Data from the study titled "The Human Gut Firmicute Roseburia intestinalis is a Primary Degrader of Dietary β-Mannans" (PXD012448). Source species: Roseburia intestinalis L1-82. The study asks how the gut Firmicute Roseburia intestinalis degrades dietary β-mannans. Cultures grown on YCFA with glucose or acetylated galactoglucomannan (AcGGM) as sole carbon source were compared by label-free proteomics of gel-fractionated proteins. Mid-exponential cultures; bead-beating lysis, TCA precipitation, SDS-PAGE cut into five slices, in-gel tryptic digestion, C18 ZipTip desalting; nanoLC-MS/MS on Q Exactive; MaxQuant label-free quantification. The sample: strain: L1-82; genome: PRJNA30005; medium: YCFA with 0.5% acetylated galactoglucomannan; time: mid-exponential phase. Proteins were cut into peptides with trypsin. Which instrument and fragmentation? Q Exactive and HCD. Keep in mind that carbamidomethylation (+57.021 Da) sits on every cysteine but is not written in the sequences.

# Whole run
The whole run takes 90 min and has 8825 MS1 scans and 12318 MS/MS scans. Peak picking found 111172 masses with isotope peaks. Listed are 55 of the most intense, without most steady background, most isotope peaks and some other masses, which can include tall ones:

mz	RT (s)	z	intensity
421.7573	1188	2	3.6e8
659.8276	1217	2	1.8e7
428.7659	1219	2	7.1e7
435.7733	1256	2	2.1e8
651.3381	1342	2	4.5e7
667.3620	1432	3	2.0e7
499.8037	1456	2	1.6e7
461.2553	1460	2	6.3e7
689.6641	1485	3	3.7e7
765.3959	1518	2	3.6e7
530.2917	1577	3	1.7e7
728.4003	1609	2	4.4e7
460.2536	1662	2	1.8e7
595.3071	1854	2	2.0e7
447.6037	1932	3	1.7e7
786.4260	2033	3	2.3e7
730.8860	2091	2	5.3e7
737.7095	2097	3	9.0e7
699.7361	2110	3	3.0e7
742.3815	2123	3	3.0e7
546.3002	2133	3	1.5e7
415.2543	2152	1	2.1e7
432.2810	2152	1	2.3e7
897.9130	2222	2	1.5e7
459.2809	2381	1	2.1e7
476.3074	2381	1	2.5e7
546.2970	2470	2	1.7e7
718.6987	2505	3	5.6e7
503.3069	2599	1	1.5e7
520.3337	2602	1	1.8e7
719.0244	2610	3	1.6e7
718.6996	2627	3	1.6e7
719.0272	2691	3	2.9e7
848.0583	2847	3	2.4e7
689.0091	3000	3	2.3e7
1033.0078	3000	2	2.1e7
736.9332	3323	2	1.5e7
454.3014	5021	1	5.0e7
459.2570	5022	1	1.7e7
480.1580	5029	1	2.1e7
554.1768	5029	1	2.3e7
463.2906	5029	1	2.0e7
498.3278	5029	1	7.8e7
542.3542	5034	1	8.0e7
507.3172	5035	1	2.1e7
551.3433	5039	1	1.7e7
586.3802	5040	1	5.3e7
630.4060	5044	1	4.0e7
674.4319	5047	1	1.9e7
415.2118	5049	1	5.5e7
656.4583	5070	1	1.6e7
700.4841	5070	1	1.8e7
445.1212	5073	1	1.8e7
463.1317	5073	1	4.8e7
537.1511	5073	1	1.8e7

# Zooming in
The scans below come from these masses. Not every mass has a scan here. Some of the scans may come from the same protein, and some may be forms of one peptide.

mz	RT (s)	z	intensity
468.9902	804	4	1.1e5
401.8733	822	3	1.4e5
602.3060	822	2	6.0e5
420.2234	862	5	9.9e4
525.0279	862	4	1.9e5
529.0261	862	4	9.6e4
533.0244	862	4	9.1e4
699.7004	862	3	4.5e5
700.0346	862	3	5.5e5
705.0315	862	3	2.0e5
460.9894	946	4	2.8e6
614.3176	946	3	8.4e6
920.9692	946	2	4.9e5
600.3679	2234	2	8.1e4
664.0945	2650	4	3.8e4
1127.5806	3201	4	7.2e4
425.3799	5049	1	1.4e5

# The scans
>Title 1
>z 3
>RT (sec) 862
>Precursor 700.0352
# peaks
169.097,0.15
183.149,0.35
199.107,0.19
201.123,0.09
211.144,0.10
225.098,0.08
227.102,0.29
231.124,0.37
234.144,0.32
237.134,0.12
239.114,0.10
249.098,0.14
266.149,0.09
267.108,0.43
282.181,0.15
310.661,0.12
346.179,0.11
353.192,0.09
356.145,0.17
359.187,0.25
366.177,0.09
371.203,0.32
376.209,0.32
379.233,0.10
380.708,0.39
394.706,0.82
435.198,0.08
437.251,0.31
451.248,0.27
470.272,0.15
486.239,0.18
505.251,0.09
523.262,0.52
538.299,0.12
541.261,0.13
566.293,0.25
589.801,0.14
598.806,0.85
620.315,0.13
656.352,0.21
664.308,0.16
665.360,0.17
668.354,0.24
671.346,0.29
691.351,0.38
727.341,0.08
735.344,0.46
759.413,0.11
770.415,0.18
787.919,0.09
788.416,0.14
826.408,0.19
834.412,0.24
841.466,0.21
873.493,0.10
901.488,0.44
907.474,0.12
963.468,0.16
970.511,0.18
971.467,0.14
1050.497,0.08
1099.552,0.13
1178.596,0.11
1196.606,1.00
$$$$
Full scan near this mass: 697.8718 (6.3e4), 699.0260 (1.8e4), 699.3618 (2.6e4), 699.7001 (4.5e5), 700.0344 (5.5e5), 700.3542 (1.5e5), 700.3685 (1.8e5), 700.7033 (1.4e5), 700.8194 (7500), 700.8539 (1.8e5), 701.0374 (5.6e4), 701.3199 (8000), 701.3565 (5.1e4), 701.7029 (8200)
Candidate: GAKHEPAPIPEEGKWVHSK at M+1
Reliability: confident, 99%
Competing matches: nothing close
Protein: NIF system FeS cluster assembly NifU N-terminal domain-containing protein (RIL182_01791, C7GFG2)
Fragment matches: [(234.144, "y2"), (371.203, "y3"), (470.272, "y4"), (656.352, "y5"), (841.466, "y7"), (970.511, "y8"), (1099.552, "y9"), (1196.606, "y10"), (598.806, "y10^2"), (787.919, "y14^2"), (523.262, "b5"), (620.315, "b6"), (310.661, "b6^2"), (691.351, "b7"), (346.179, "b7^2"), (394.706, "b8^2"), (901.488, "b9"), (451.248, "b9^2"), (353.192, "y3-H2O"), (1178.596, "y10-H2O"), (589.801, "y10-H2O^2"), (376.209, "b4-H2O"), (505.251, "b5-H2O"), (873.493, "a9"), (169.097, "internal-PA"), (183.149, "internal-PI-CO"), (199.107, "internal-EP-CO"), (211.144, "internal-PI"), (225.098, "internal-HS"), (227.102, "internal-EP"), (237.134, "internal-VH"), (239.114, "internal-HE-CO"), (249.098, "internal-HE-H2O"), (266.149, "internal-PAP"), (267.108, "internal-HE"), (282.181, "internal-API"), (356.145, "internal-PEE"), (379.233, "internal-PAPI"), (435.198, "internal-HEPA"), (541.261, "internal-PEEGK"), (727.341, "internal-PEEGKW"), (788.416, "y14^2+i")]

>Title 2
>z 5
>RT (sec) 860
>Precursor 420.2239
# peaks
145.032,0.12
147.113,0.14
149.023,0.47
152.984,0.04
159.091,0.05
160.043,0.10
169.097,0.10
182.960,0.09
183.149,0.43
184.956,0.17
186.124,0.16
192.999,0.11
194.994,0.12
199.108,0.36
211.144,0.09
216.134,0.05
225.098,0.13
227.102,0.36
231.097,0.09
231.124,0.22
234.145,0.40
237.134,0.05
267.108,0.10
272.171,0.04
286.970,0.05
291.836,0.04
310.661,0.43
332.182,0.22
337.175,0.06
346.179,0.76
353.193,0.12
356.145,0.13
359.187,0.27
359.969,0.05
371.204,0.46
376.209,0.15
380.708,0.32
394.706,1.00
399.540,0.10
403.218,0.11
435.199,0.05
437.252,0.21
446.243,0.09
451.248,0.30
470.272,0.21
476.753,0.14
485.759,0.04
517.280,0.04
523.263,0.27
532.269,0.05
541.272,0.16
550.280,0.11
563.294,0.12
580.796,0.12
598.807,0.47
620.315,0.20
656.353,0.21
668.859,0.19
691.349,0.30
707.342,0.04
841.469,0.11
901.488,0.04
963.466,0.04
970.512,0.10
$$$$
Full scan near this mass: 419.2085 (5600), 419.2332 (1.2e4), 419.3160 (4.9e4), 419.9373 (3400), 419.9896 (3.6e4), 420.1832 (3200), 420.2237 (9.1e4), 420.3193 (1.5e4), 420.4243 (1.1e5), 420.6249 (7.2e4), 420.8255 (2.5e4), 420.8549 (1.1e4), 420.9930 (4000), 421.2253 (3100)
Candidate: GAKHEPAPIPEEGKWVHSK
Reliability: confident, 99%
Competing matches: nothing close
Protein: NIF system FeS cluster assembly NifU N-terminal domain-containing protein (RIL182_01791, C7GFG2)
Fragment matches: [(147.113, "y1"), (234.145, "y2"), (371.204, "y3"), (470.272, "y4"), (656.353, "y5"), (841.469, "y7"), (970.512, "y8"), (485.759, "y8^2"), (550.280, "y9^2"), (598.807, "y10^2"), (399.540, "y10^3"), (523.263, "b5"), (620.315, "b6"), (310.661, "b6^2"), (691.349, "b7"), (346.179, "b7^2"), (231.124, "b7^3"), (394.706, "b8^2"), (901.488, "b9"), (451.248, "b9^2"), (216.134, "y2-H2O"), (353.193, "y3-H2O"), (476.753, "y8-H2O^2"), (541.272, "y9-H2O^2"), (376.209, "b4-H2O"), (337.175, "b7-H2O^2"), (169.097, "internal-PA"), (183.149, "internal-PI-CO"), (186.124, "internal-GK"), (199.108, "internal-EP-CO"), (211.144, "internal-PI"), (225.098, "internal-HS"), (227.102, "internal-EP"), (237.134, "internal-VH"), (267.108, "internal-HE"), (356.145, "internal-PEE"), (435.199, "internal-HEPA"), (159.091, "W immonium")]

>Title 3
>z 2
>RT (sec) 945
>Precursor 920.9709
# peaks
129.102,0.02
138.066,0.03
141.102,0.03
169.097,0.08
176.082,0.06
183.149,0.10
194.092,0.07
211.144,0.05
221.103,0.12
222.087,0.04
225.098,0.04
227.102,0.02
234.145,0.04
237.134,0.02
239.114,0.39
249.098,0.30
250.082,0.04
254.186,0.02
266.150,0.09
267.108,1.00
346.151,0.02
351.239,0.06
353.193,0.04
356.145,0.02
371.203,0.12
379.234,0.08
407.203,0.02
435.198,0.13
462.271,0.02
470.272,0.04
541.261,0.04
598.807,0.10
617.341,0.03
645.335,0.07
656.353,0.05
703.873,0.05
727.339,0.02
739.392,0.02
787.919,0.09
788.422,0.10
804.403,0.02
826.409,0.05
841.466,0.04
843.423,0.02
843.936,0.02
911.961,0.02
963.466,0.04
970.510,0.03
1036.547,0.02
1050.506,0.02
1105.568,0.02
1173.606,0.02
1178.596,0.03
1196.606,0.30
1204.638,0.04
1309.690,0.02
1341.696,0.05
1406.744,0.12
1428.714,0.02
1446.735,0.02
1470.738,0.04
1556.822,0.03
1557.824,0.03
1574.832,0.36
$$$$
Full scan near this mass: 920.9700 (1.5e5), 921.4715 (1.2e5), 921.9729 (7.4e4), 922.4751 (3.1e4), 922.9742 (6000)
Against scan 2, the neutral mass is about 256.16 Da lighter. Recurring here: that scan's y2, y3, y4, y5, y7, y8 and y10^2. Shifted by that mass: scan 2's b5 to 267.108 (b2 here), b7 to 435.198 (b4 here), b9 to 645.335 (b6 here).
Candidate: HEPAPIPEEGKWVHSK
Reliability: confident, 99%
Competing matches: nothing close
Protein: NIF system FeS cluster assembly NifU N-terminal domain-containing protein (RIL182_01791, C7GFG2)
Fragment matches: [(234.145, "y2"), (371.203, "y3"), (470.272, "y4"), (656.353, "y5"), (841.466, "y7"), (970.510, "y8"), (1196.606, "y10"), (598.807, "y10^2"), (1309.690, "y11"), (1406.744, "y12"), (703.873, "y12^2"), (739.392, "y13^2"), (1574.832, "y14"), (787.919, "y14^2"), (267.108, "b2"), (435.198, "b4"), (645.335, "b6"), (1470.738, "b13"), (804.403, "b14^2"), (129.102, "y1-H2O"), (353.193, "y3-H2O"), (1178.596, "y10-H2O"), (1556.822, "y14-H2O"), (249.098, "b2-H2O"), (346.151, "b3-H2O"), (239.114, "a2"), (407.203, "a4"), (617.341, "a6"), (911.961, "precursor-H2O^2"), (141.102, "internal-PA-CO"), (169.097, "internal-PA"), (183.149, "internal-PI-CO"), (211.144, "internal-PI"), (225.098, "internal-HS"), (227.102, "internal-EP"), (237.134, "internal-VH"), (266.150, "internal-PAP"), (356.145, "internal-PEE"), (379.234, "internal-PAPI"), (541.261, "internal-PEEGK"), (727.339, "internal-PEEGKW"), (788.422, "y14^2+i"), (1557.824, "y14-H2O+i")]

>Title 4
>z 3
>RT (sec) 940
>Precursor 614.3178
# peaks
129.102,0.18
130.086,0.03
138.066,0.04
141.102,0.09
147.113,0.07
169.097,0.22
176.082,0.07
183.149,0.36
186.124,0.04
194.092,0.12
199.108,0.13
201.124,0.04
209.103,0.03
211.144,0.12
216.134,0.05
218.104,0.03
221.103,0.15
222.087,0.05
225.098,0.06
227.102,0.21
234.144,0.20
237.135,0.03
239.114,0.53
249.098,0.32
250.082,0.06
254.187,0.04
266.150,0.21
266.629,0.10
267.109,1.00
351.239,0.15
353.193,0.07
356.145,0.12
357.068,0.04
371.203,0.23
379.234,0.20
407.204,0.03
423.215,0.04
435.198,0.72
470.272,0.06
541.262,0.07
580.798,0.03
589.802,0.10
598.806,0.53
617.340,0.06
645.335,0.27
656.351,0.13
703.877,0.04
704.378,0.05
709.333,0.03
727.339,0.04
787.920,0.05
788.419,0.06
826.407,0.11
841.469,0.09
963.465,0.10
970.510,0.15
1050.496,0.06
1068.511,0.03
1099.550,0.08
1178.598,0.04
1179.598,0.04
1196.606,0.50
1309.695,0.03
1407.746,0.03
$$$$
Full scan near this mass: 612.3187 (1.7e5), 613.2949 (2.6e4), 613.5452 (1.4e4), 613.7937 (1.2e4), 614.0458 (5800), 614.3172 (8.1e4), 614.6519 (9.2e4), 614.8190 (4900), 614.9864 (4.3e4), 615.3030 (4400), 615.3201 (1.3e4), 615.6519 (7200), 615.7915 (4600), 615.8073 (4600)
Same neutral mass as scan 3, in a different charge state and at about the same time. The peaks in common include that scan's y5, y7, y8, y10, y10^2, y11, y12^2 and y14^2.
Candidate: HEPAPIPEEGKWVHSK
Reliability: confident, 99%
Competing matches: nothing close
Protein: NIF system FeS cluster assembly NifU N-terminal domain-containing protein (RIL182_01791, C7GFG2)
Fragment matches: [(147.113, "y1"), (234.144, "y2"), (371.203, "y3"), (470.272, "y4"), (656.351, "y5"), (841.469, "y7"), (970.510, "y8"), (1099.550, "y9"), (1196.606, "y10"), (598.806, "y10^2"), (1309.695, "y11"), (703.877, "y12^2"), (787.920, "y14^2"), (267.109, "b2"), (435.198, "b4"), (218.104, "b4^2"), (266.629, "b5^2"), (645.335, "b6"), (129.102, "y1-H2O"), (130.086, "y1-NH3"), (216.134, "y2-H2O"), (353.193, "y3-H2O"), (1178.598, "y10-H2O"), (589.802, "y10-H2O^2"), (249.098, "b2-H2O"), (239.114, "a2"), (407.204, "a4"), (617.340, "a6"), (141.102, "internal-PA-CO"), (169.097, "internal-PA"), (183.149, "internal-PI-CO"), (186.124, "internal-GK"), (199.108, "internal-EP-CO"), (211.144, "internal-PI"), (225.098, "internal-HS"), (227.102, "internal-EP"), (237.135, "internal-VH"), (266.150, "internal-PAP"), (356.145, "internal-PEE"), (379.234, "internal-PAPI"), (423.215, "internal-WVH"), (541.262, "internal-PEEGK"), (727.339, "internal-PEEGKW"), (704.378, "y12^2+i"), (788.419, "y14^2+i"), (1179.598, "y10-H2O+i")]

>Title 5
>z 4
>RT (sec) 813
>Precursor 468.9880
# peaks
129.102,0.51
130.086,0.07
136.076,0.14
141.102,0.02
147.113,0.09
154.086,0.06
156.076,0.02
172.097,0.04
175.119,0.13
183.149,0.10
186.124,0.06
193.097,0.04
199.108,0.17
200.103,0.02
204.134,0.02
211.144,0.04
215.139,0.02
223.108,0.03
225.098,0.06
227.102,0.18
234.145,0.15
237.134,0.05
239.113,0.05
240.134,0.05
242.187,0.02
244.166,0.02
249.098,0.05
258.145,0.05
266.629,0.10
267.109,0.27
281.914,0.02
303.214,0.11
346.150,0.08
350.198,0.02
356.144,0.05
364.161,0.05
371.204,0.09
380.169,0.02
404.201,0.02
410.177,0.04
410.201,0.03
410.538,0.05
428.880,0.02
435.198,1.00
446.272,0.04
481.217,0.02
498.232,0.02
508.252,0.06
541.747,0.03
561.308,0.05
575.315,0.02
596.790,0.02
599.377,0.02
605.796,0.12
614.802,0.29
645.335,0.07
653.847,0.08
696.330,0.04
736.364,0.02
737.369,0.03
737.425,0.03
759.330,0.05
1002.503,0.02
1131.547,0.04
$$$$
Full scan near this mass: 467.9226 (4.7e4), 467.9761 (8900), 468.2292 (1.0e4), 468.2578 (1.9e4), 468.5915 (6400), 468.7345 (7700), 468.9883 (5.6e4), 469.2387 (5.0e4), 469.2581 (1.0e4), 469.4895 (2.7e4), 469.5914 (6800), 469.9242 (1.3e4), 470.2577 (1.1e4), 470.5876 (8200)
Against scan 4, the neutral mass is about 31.99 Da heavier. Recurring here: that scan's b2, b4, b5^2, b6, y1, y2 and y3. Shifted by that mass, divided by the ion's charge: that scan's y8 to 1002.503, y9 to 1131.547, y10^2 to 614.802.
Candidate: HEPAPIPEEGKW[Dioxidation]VHSK
Reliability: leaning, 80%
Competing matches: something unlisted - doubtful, 20%
Protein: NIF system FeS cluster assembly NifU N-terminal domain-containing protein (RIL182_01791, C7GFG2), if the peptide is right
Fragment matches: [(147.113, "y1"), (234.145, "y2"), (371.204, "y3"), (1002.503, "y8"), (1131.547, "y9"), (614.802, "y10^2"), (410.201, "y10^3"), (267.109, "b2"), (364.161, "b3"), (435.198, "b4"), (266.629, "b5^2"), (645.335, "b6"), (129.102, "y1-H2O"), (130.086, "y1-NH3"), (605.796, "y10-H2O^2"), (249.098, "b2-H2O"), (346.150, "b3-H2O"), (239.113, "a2"), (183.149, "internal-PI-CO"), (186.124, "internal-GK"), (199.108, "internal-EP-CO"), (211.144, "internal-PI"), (225.098, "internal-HS"), (227.102, "internal-EP"), (237.134, "internal-VH"), (356.144, "internal-PEE"), (759.330, "internal-PEEGKW[Dioxidation]")]

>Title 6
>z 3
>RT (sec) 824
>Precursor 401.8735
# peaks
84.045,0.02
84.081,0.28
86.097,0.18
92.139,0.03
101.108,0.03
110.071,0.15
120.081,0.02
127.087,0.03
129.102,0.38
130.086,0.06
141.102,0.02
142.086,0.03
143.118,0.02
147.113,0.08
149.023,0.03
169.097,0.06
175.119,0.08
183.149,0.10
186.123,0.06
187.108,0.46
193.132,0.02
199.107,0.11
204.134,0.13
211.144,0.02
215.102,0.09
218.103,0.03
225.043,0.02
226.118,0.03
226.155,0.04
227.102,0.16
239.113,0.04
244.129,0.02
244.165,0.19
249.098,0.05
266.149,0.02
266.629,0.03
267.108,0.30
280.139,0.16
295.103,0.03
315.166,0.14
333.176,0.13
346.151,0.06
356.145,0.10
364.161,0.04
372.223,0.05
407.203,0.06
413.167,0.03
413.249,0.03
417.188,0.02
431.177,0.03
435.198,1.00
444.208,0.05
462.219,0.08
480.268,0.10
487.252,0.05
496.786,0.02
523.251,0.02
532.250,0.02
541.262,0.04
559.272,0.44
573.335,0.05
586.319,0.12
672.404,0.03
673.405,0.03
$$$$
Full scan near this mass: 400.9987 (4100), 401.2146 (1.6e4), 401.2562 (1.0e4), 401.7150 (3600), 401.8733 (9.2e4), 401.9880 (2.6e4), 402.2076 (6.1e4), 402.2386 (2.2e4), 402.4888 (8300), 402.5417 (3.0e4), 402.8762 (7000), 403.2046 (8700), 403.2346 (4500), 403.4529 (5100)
Relative to scan 3, this peptide measures about 637.33 Da lighter. Recurring here: that scan's b2 and b4. Shifted by that mass, divided by the ion's charge: scan 3's y7 to 204.134 (y2 here), y8 to 333.176 (y3 here), y10 to 559.272 (y5 here), y10^2 to 280.139 (y5^2 here).
Candidate: HEPAPIPEEGK
Reliability: confident, 99%
Competing matches: nothing close
Protein: NIF system FeS cluster assembly NifU N-terminal domain-containing protein (RIL182_01791, C7GFG2)
Fragment matches: [(147.113, "y1"), (204.134, "y2"), (333.176, "y3"), (462.219, "y4"), (559.272, "y5"), (280.139, "y5^2"), (267.108, "b2"), (364.161, "b3"), (435.198, "b4"), (218.103, "b4^2"), (532.250, "b5"), (266.629, "b5^2"), (129.102, "y1-H2O"), (130.086, "y1-NH3"), (186.123, "y2-H2O"), (187.108, "y2-NH3"), (315.166, "y3-H2O"), (444.208, "y4-H2O"), (541.262, "y5-H2O"), (249.098, "b2-H2O"), (346.151, "b3-H2O"), (417.188, "b4-H2O"), (239.113, "a2"), (407.203, "a4"), (141.102, "internal-PA-CO"), (169.097, "internal-PA"), (183.149, "internal-PI-CO"), (199.107, "internal-EP-CO"), (211.144, "internal-PI"), (227.102, "internal-EP"), (266.149, "internal-PAP"), (356.145, "internal-PEE"), (413.167, "internal-PEEG"), (84.045, "E-H2O immonium"), (84.081, "K-NH3 immonium"), (86.097, "L/I immonium"), (101.108, "K immonium"), (110.071, "H immonium")]

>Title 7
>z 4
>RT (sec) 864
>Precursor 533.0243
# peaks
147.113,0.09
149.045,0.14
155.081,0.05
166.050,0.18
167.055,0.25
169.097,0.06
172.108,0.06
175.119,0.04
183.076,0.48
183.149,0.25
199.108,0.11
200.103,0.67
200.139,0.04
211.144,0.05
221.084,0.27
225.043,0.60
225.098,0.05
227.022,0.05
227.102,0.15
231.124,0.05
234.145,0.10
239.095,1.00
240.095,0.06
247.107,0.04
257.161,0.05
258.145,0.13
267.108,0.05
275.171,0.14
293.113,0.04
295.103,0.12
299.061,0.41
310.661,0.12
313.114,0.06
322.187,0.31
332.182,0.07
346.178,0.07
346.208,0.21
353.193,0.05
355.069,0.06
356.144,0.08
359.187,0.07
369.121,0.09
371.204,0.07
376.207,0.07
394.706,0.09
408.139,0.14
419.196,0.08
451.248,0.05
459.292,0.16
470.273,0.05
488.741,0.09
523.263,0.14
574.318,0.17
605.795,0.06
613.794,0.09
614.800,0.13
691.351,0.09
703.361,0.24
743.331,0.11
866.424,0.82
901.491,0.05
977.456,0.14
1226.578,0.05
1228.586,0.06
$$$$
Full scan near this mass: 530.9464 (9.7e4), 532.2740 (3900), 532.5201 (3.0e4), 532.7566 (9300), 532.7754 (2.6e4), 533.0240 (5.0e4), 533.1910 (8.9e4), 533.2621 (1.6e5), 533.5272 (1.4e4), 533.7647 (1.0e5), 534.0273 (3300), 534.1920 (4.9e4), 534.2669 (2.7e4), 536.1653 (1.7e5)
Candidate: GAKHEPAPIPEEGKW[Dioxidation]VHSK
Reliability: doubtful, 35%
Competing matches: something unlisted - leaning, 65%
Protein: NIF system FeS cluster assembly NifU N-terminal domain-containing protein (RIL182_01791, C7GFG2), if the peptide is right
Fragment matches: [(147.113, "y1"), (234.145, "y2"), (371.204, "y3"), (470.273, "y4"), (1228.586, "y10"), (614.800, "y10^2"), (257.161, "b3"), (523.263, "b5"), (310.661, "b6^2"), (691.351, "b7"), (346.178, "b7^2"), (231.124, "b7^3"), (394.706, "b8^2"), (901.491, "b9"), (451.248, "b9^2"), (353.193, "y3-H2O"), (605.795, "y10-H2O^2"), (376.207, "b4-H2O")]

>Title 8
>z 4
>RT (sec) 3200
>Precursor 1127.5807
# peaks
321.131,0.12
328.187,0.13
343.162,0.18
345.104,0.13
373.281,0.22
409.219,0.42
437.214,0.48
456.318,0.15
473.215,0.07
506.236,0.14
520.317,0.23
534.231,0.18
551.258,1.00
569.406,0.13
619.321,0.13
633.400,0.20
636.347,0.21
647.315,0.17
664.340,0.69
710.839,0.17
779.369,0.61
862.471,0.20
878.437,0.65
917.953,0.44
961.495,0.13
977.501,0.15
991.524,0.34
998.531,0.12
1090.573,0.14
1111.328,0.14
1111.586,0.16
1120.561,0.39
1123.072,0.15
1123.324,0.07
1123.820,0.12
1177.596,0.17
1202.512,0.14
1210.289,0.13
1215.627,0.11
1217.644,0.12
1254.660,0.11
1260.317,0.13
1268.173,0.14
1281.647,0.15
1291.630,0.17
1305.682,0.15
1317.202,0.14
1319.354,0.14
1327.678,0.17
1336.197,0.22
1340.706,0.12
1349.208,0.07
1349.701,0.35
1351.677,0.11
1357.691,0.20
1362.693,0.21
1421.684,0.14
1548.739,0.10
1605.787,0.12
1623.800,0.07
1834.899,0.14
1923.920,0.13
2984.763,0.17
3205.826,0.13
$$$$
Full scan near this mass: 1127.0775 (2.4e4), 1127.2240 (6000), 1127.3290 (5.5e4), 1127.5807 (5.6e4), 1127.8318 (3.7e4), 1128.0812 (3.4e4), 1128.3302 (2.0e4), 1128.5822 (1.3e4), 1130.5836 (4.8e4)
Candidate: LGEHNIDVLEGNEQFINAAKIITH[Oxidation]PNFNGNTLDNDIM[Oxidation]LIK
Reliability: leaning, 65%
Competing matches: something unlisted - doubtful, 35%
Protein: Trypsin (P00761, Sus scrofa), a common contaminant, if the peptide is right
Fragment matches: [(373.281, "y3"), (520.317, "y4"), (633.400, "y5"), (862.471, "y7"), (977.501, "y8"), (1090.573, "y9"), (1305.682, "y11"), (1362.693, "y12"), (1623.800, "y14"), (1834.899, "y16"), (917.953, "y16^2"), (1357.691, "y36^3"), (437.214, "b4"), (551.258, "b5"), (664.340, "b6"), (779.369, "b7"), (878.437, "b8"), (991.524, "b9"), (1120.561, "b10"), (1177.596, "b11"), (1291.630, "b12"), (710.839, "b13^2"), (1548.739, "b14"), (456.318, "y4-CH4SO"), (569.406, "y5-CH4SO"), (1605.787, "y14-H2O"), (534.231, "b5-NH3"), (647.315, "b6-NH3"), (409.219, "a4"), (636.347, "a6"), (1123.072, "precursor-H2O^4"), (328.187, "internal-IDV"), (343.162, "internal-NID"), (345.104, "internal-DND"), (473.215, "internal-PNFN"), (1123.324, "precursor-H2O^4+i")]

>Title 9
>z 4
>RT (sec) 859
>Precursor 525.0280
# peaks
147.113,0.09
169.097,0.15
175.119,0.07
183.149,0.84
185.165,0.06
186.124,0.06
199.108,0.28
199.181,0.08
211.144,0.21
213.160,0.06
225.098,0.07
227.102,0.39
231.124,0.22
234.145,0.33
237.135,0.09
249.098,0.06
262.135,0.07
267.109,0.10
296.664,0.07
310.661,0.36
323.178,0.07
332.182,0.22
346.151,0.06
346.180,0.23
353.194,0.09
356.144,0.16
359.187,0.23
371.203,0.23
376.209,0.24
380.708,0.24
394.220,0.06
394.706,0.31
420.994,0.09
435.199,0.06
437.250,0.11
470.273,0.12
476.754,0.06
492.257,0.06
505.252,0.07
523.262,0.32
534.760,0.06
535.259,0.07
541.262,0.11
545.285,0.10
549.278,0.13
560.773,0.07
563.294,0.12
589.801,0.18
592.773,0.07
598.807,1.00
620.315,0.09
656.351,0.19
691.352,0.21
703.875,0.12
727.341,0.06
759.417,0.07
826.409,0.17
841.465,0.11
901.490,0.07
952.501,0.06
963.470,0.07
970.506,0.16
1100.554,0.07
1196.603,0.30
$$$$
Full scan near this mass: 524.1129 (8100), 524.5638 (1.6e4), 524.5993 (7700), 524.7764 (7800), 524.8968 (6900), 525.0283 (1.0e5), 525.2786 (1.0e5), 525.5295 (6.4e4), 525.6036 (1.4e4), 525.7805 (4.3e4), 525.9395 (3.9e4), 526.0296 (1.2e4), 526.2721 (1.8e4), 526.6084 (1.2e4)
The same neutral mass as scan 2, in a different charge state and at about the same time. Shared peaks include that scan's y1, y2, y3, y4, y5, y7, y8 and y10^2.
Candidate: GAKHEPAPIPEEGKWVHSK
Reliability: confident, 99%
Competing matches: nothing close
Protein: NIF system FeS cluster assembly NifU N-terminal domain-containing protein (RIL182_01791, C7GFG2)
Fragment matches: [(147.113, "y1"), (234.145, "y2"), (371.203, "y3"), (470.273, "y4"), (656.351, "y5"), (841.465, "y7"), (970.506, "y8"), (1196.603, "y10"), (598.807, "y10^2"), (703.875, "y12^2"), (394.220, "b4"), (523.262, "b5"), (262.135, "b5^2"), (620.315, "b6"), (310.661, "b6^2"), (691.352, "b7"), (346.180, "b7^2"), (231.124, "b7^3"), (394.706, "b8^2"), (901.490, "b9"), (353.194, "y3-H2O"), (952.501, "y8-H2O"), (476.754, "y8-H2O^2"), (589.801, "y10-H2O^2"), (376.209, "b4-H2O"), (505.252, "b5-H2O"), (169.097, "internal-PA"), (183.149, "internal-PI-CO"), (186.124, "internal-GK"), (199.108, "internal-EP-CO"), (211.144, "internal-PI"), (225.098, "internal-HS"), (227.102, "internal-EP"), (237.135, "internal-VH"), (249.098, "internal-HE-H2O"), (267.109, "internal-HE"), (356.144, "internal-PEE"), (435.199, "internal-HEPA"), (492.257, "internal-KHEP"), (541.262, "internal-PEEGK"), (727.341, "internal-PEEGKW")]

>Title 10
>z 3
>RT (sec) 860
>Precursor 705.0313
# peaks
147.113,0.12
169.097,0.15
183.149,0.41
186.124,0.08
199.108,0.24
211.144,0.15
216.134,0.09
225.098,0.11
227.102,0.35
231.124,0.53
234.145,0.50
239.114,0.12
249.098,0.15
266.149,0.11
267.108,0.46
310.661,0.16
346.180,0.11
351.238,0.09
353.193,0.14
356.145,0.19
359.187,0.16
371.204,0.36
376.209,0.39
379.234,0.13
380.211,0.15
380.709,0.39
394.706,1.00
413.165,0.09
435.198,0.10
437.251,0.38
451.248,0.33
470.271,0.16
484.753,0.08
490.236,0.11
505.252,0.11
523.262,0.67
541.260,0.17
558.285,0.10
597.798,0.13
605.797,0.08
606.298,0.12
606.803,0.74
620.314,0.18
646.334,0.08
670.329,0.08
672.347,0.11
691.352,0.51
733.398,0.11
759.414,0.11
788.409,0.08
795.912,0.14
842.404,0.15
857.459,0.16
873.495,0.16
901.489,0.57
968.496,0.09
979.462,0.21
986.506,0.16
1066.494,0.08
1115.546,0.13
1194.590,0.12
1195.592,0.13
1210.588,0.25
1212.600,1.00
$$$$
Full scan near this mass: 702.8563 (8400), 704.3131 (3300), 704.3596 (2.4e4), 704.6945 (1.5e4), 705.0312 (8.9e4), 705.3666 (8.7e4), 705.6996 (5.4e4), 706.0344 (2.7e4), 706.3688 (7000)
Against scan 2, this peptide measures about 15.99 Da heavier. Recurring here: scan 2's b7^2, b8^2, b9, b9^2, y1, y2, y3 and y4. Moved by the same mass, divided by the ion's charge: that scan's y5 to 672.347, y7 to 857.459, y8 to 986.506, y10^2 to 606.803.
Candidate: GAKHEPAPIPEEGKW[Oxidation]VHSK
Reliability: fairly confident, 90%
Competing matches: nothing close
Protein: NIF system FeS cluster assembly NifU N-terminal domain-containing protein (RIL182_01791, C7GFG2)
Fragment matches: [(147.113, "y1"), (234.145, "y2"), (371.204, "y3"), (470.271, "y4"), (672.347, "y5"), (857.459, "y7"), (986.506, "y8"), (1115.546, "y9"), (1212.600, "y10"), (606.803, "y10^2"), (795.912, "y14^2"), (523.262, "b5"), (620.314, "b6"), (310.661, "b6^2"), (691.352, "b7"), (346.180, "b7^2"), (788.409, "b8"), (394.706, "b8^2"), (901.489, "b9"), (451.248, "b9^2"), (216.134, "y2-H2O"), (353.193, "y3-H2O"), (968.496, "y8-H2O"), (484.753, "y8-H2O^2"), (1194.590, "y10-H2O"), (597.798, "y10-H2O^2"), (376.209, "b4-H2O"), (505.252, "b5-H2O"), (873.495, "a9"), (169.097, "internal-PA"), (183.149, "internal-PI-CO"), (186.124, "internal-GK"), (199.108, "internal-EP-CO"), (211.144, "internal-PI"), (225.098, "internal-HS"), (227.102, "internal-EP"), (239.114, "internal-HE-CO"), (249.098, "internal-HE-H2O"), (266.149, "internal-PAP"), (267.108, "internal-HE"), (356.145, "internal-PEE"), (379.234, "internal-PAPI"), (413.165, "internal-PEEG"), (435.198, "internal-HEPA"), (541.260, "internal-PEEGK"), (1195.592, "y10-H2O+i")]

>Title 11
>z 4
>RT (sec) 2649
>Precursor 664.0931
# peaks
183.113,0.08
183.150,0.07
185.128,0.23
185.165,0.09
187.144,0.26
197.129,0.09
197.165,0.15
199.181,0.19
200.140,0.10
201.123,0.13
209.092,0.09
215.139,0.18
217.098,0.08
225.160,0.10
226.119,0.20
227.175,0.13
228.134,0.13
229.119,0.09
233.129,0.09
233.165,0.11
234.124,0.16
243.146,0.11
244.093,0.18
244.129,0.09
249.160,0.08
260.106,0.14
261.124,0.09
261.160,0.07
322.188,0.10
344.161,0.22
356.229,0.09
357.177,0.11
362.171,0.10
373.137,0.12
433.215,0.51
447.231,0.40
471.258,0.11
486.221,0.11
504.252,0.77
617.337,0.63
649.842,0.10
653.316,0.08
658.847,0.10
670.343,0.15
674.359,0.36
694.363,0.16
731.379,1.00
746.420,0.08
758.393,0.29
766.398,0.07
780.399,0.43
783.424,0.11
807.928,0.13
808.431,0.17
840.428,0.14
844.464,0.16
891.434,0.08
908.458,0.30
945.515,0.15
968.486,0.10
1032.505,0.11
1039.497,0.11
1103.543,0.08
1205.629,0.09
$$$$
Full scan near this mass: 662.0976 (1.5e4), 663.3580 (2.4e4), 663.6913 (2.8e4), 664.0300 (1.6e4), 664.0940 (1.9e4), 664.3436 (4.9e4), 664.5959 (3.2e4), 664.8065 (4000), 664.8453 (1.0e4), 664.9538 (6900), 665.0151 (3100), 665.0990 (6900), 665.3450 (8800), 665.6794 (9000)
Candidate: NKLDFKPTEATAAQVMQYLAGSNR
Reliability: confident, 99%
Competing matches: nothing close
Protein: Penicillin-binding protein, transpeptidase domain protein (ROSINTL182_08251, C7GE99)
Fragment matches: [(433.215, "y4"), (504.252, "y5"), (617.337, "y6"), (780.399, "y7"), (908.458, "y8"), (1039.497, "y9"), (243.146, "b2"), (356.229, "b3"), (471.258, "b4"), (746.420, "b6"), (658.847, "b12^2"), (694.363, "b13^2"), (758.393, "b14^2"), (807.928, "b15^2"), (891.434, "y8-NH3"), (226.119, "b2-NH3"), (649.842, "b12-H2O^2"), (244.129, "internal-ATA"), (808.431, "b15^2+i")]

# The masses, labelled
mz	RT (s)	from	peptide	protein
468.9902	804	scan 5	HEPAPIPEEGKW[Dioxidation]VHSK (uncertain)	NIF system FeS cluster assembly NifU N-terminal domain-containing protein (C7GFG2), if the peptide is right
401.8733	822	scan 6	HEPAPIPEEGK	NIF system FeS cluster assembly NifU N-terminal domain-containing protein (C7GFG2)
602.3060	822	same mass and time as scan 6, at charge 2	HEPAPIPEEGK	NIF system FeS cluster assembly NifU N-terminal domain-containing protein (C7GFG2)
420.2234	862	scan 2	GAKHEPAPIPEEGKWVHSK	NIF system FeS cluster assembly NifU N-terminal domain-containing protein (C7GFG2)
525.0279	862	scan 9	GAKHEPAPIPEEGKWVHSK	NIF system FeS cluster assembly NifU N-terminal domain-containing protein (C7GFG2)
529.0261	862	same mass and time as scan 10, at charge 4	GAKHEPAPIPEEGKW[Oxidation]VHSK	NIF system FeS cluster assembly NifU N-terminal domain-containing protein (C7GFG2)
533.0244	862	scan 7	GAKHEPAPIPEEGKW[Dioxidation]VHSK (only a guess)	NIF system FeS cluster assembly NifU N-terminal domain-containing protein (C7GFG2), if the peptide is right
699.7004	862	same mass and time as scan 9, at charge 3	GAKHEPAPIPEEGKWVHSK	NIF system FeS cluster assembly NifU N-terminal domain-containing protein (C7GFG2)
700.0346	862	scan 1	GAKHEPAPIPEEGKWVHSK at M+1	NIF system FeS cluster assembly NifU N-terminal domain-containing protein (C7GFG2)
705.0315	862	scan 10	GAKHEPAPIPEEGKW[Oxidation]VHSK	NIF system FeS cluster assembly NifU N-terminal domain-containing protein (C7GFG2)
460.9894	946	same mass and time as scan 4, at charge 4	HEPAPIPEEGKWVHSK	NIF system FeS cluster assembly NifU N-terminal domain-containing protein (C7GFG2)
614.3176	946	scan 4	HEPAPIPEEGKWVHSK	NIF system FeS cluster assembly NifU N-terminal domain-containing protein (C7GFG2)
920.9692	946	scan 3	HEPAPIPEEGKWVHSK	NIF system FeS cluster assembly NifU N-terminal domain-containing protein (C7GFG2)
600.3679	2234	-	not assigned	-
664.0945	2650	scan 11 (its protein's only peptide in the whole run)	NKLDFKPTEATAAQVMQYLAGSNR	Penicillin-binding protein, transpeptidase domain protein (C7GE99) (rests on one peptide)
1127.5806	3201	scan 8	LGEHNIDVLEGNEQFINAAKIITH[Oxidation]PNFNGNTLDNDIM[Oxidation]LIK (uncertain)	Trypsin (P00761) of Sus scrofa, a contaminant, if the peptide is right
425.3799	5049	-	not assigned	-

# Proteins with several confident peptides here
- Scans 1, 2, 3, 4, 6, 9 and 10: 3 peptides of NIF system FeS cluster assembly NifU N-terminal domain-containing protein (RIL182_01791, C7GFG2). These scans cover residues 16-34 of its 230 residues. Scans 5 and 7 may belong here too.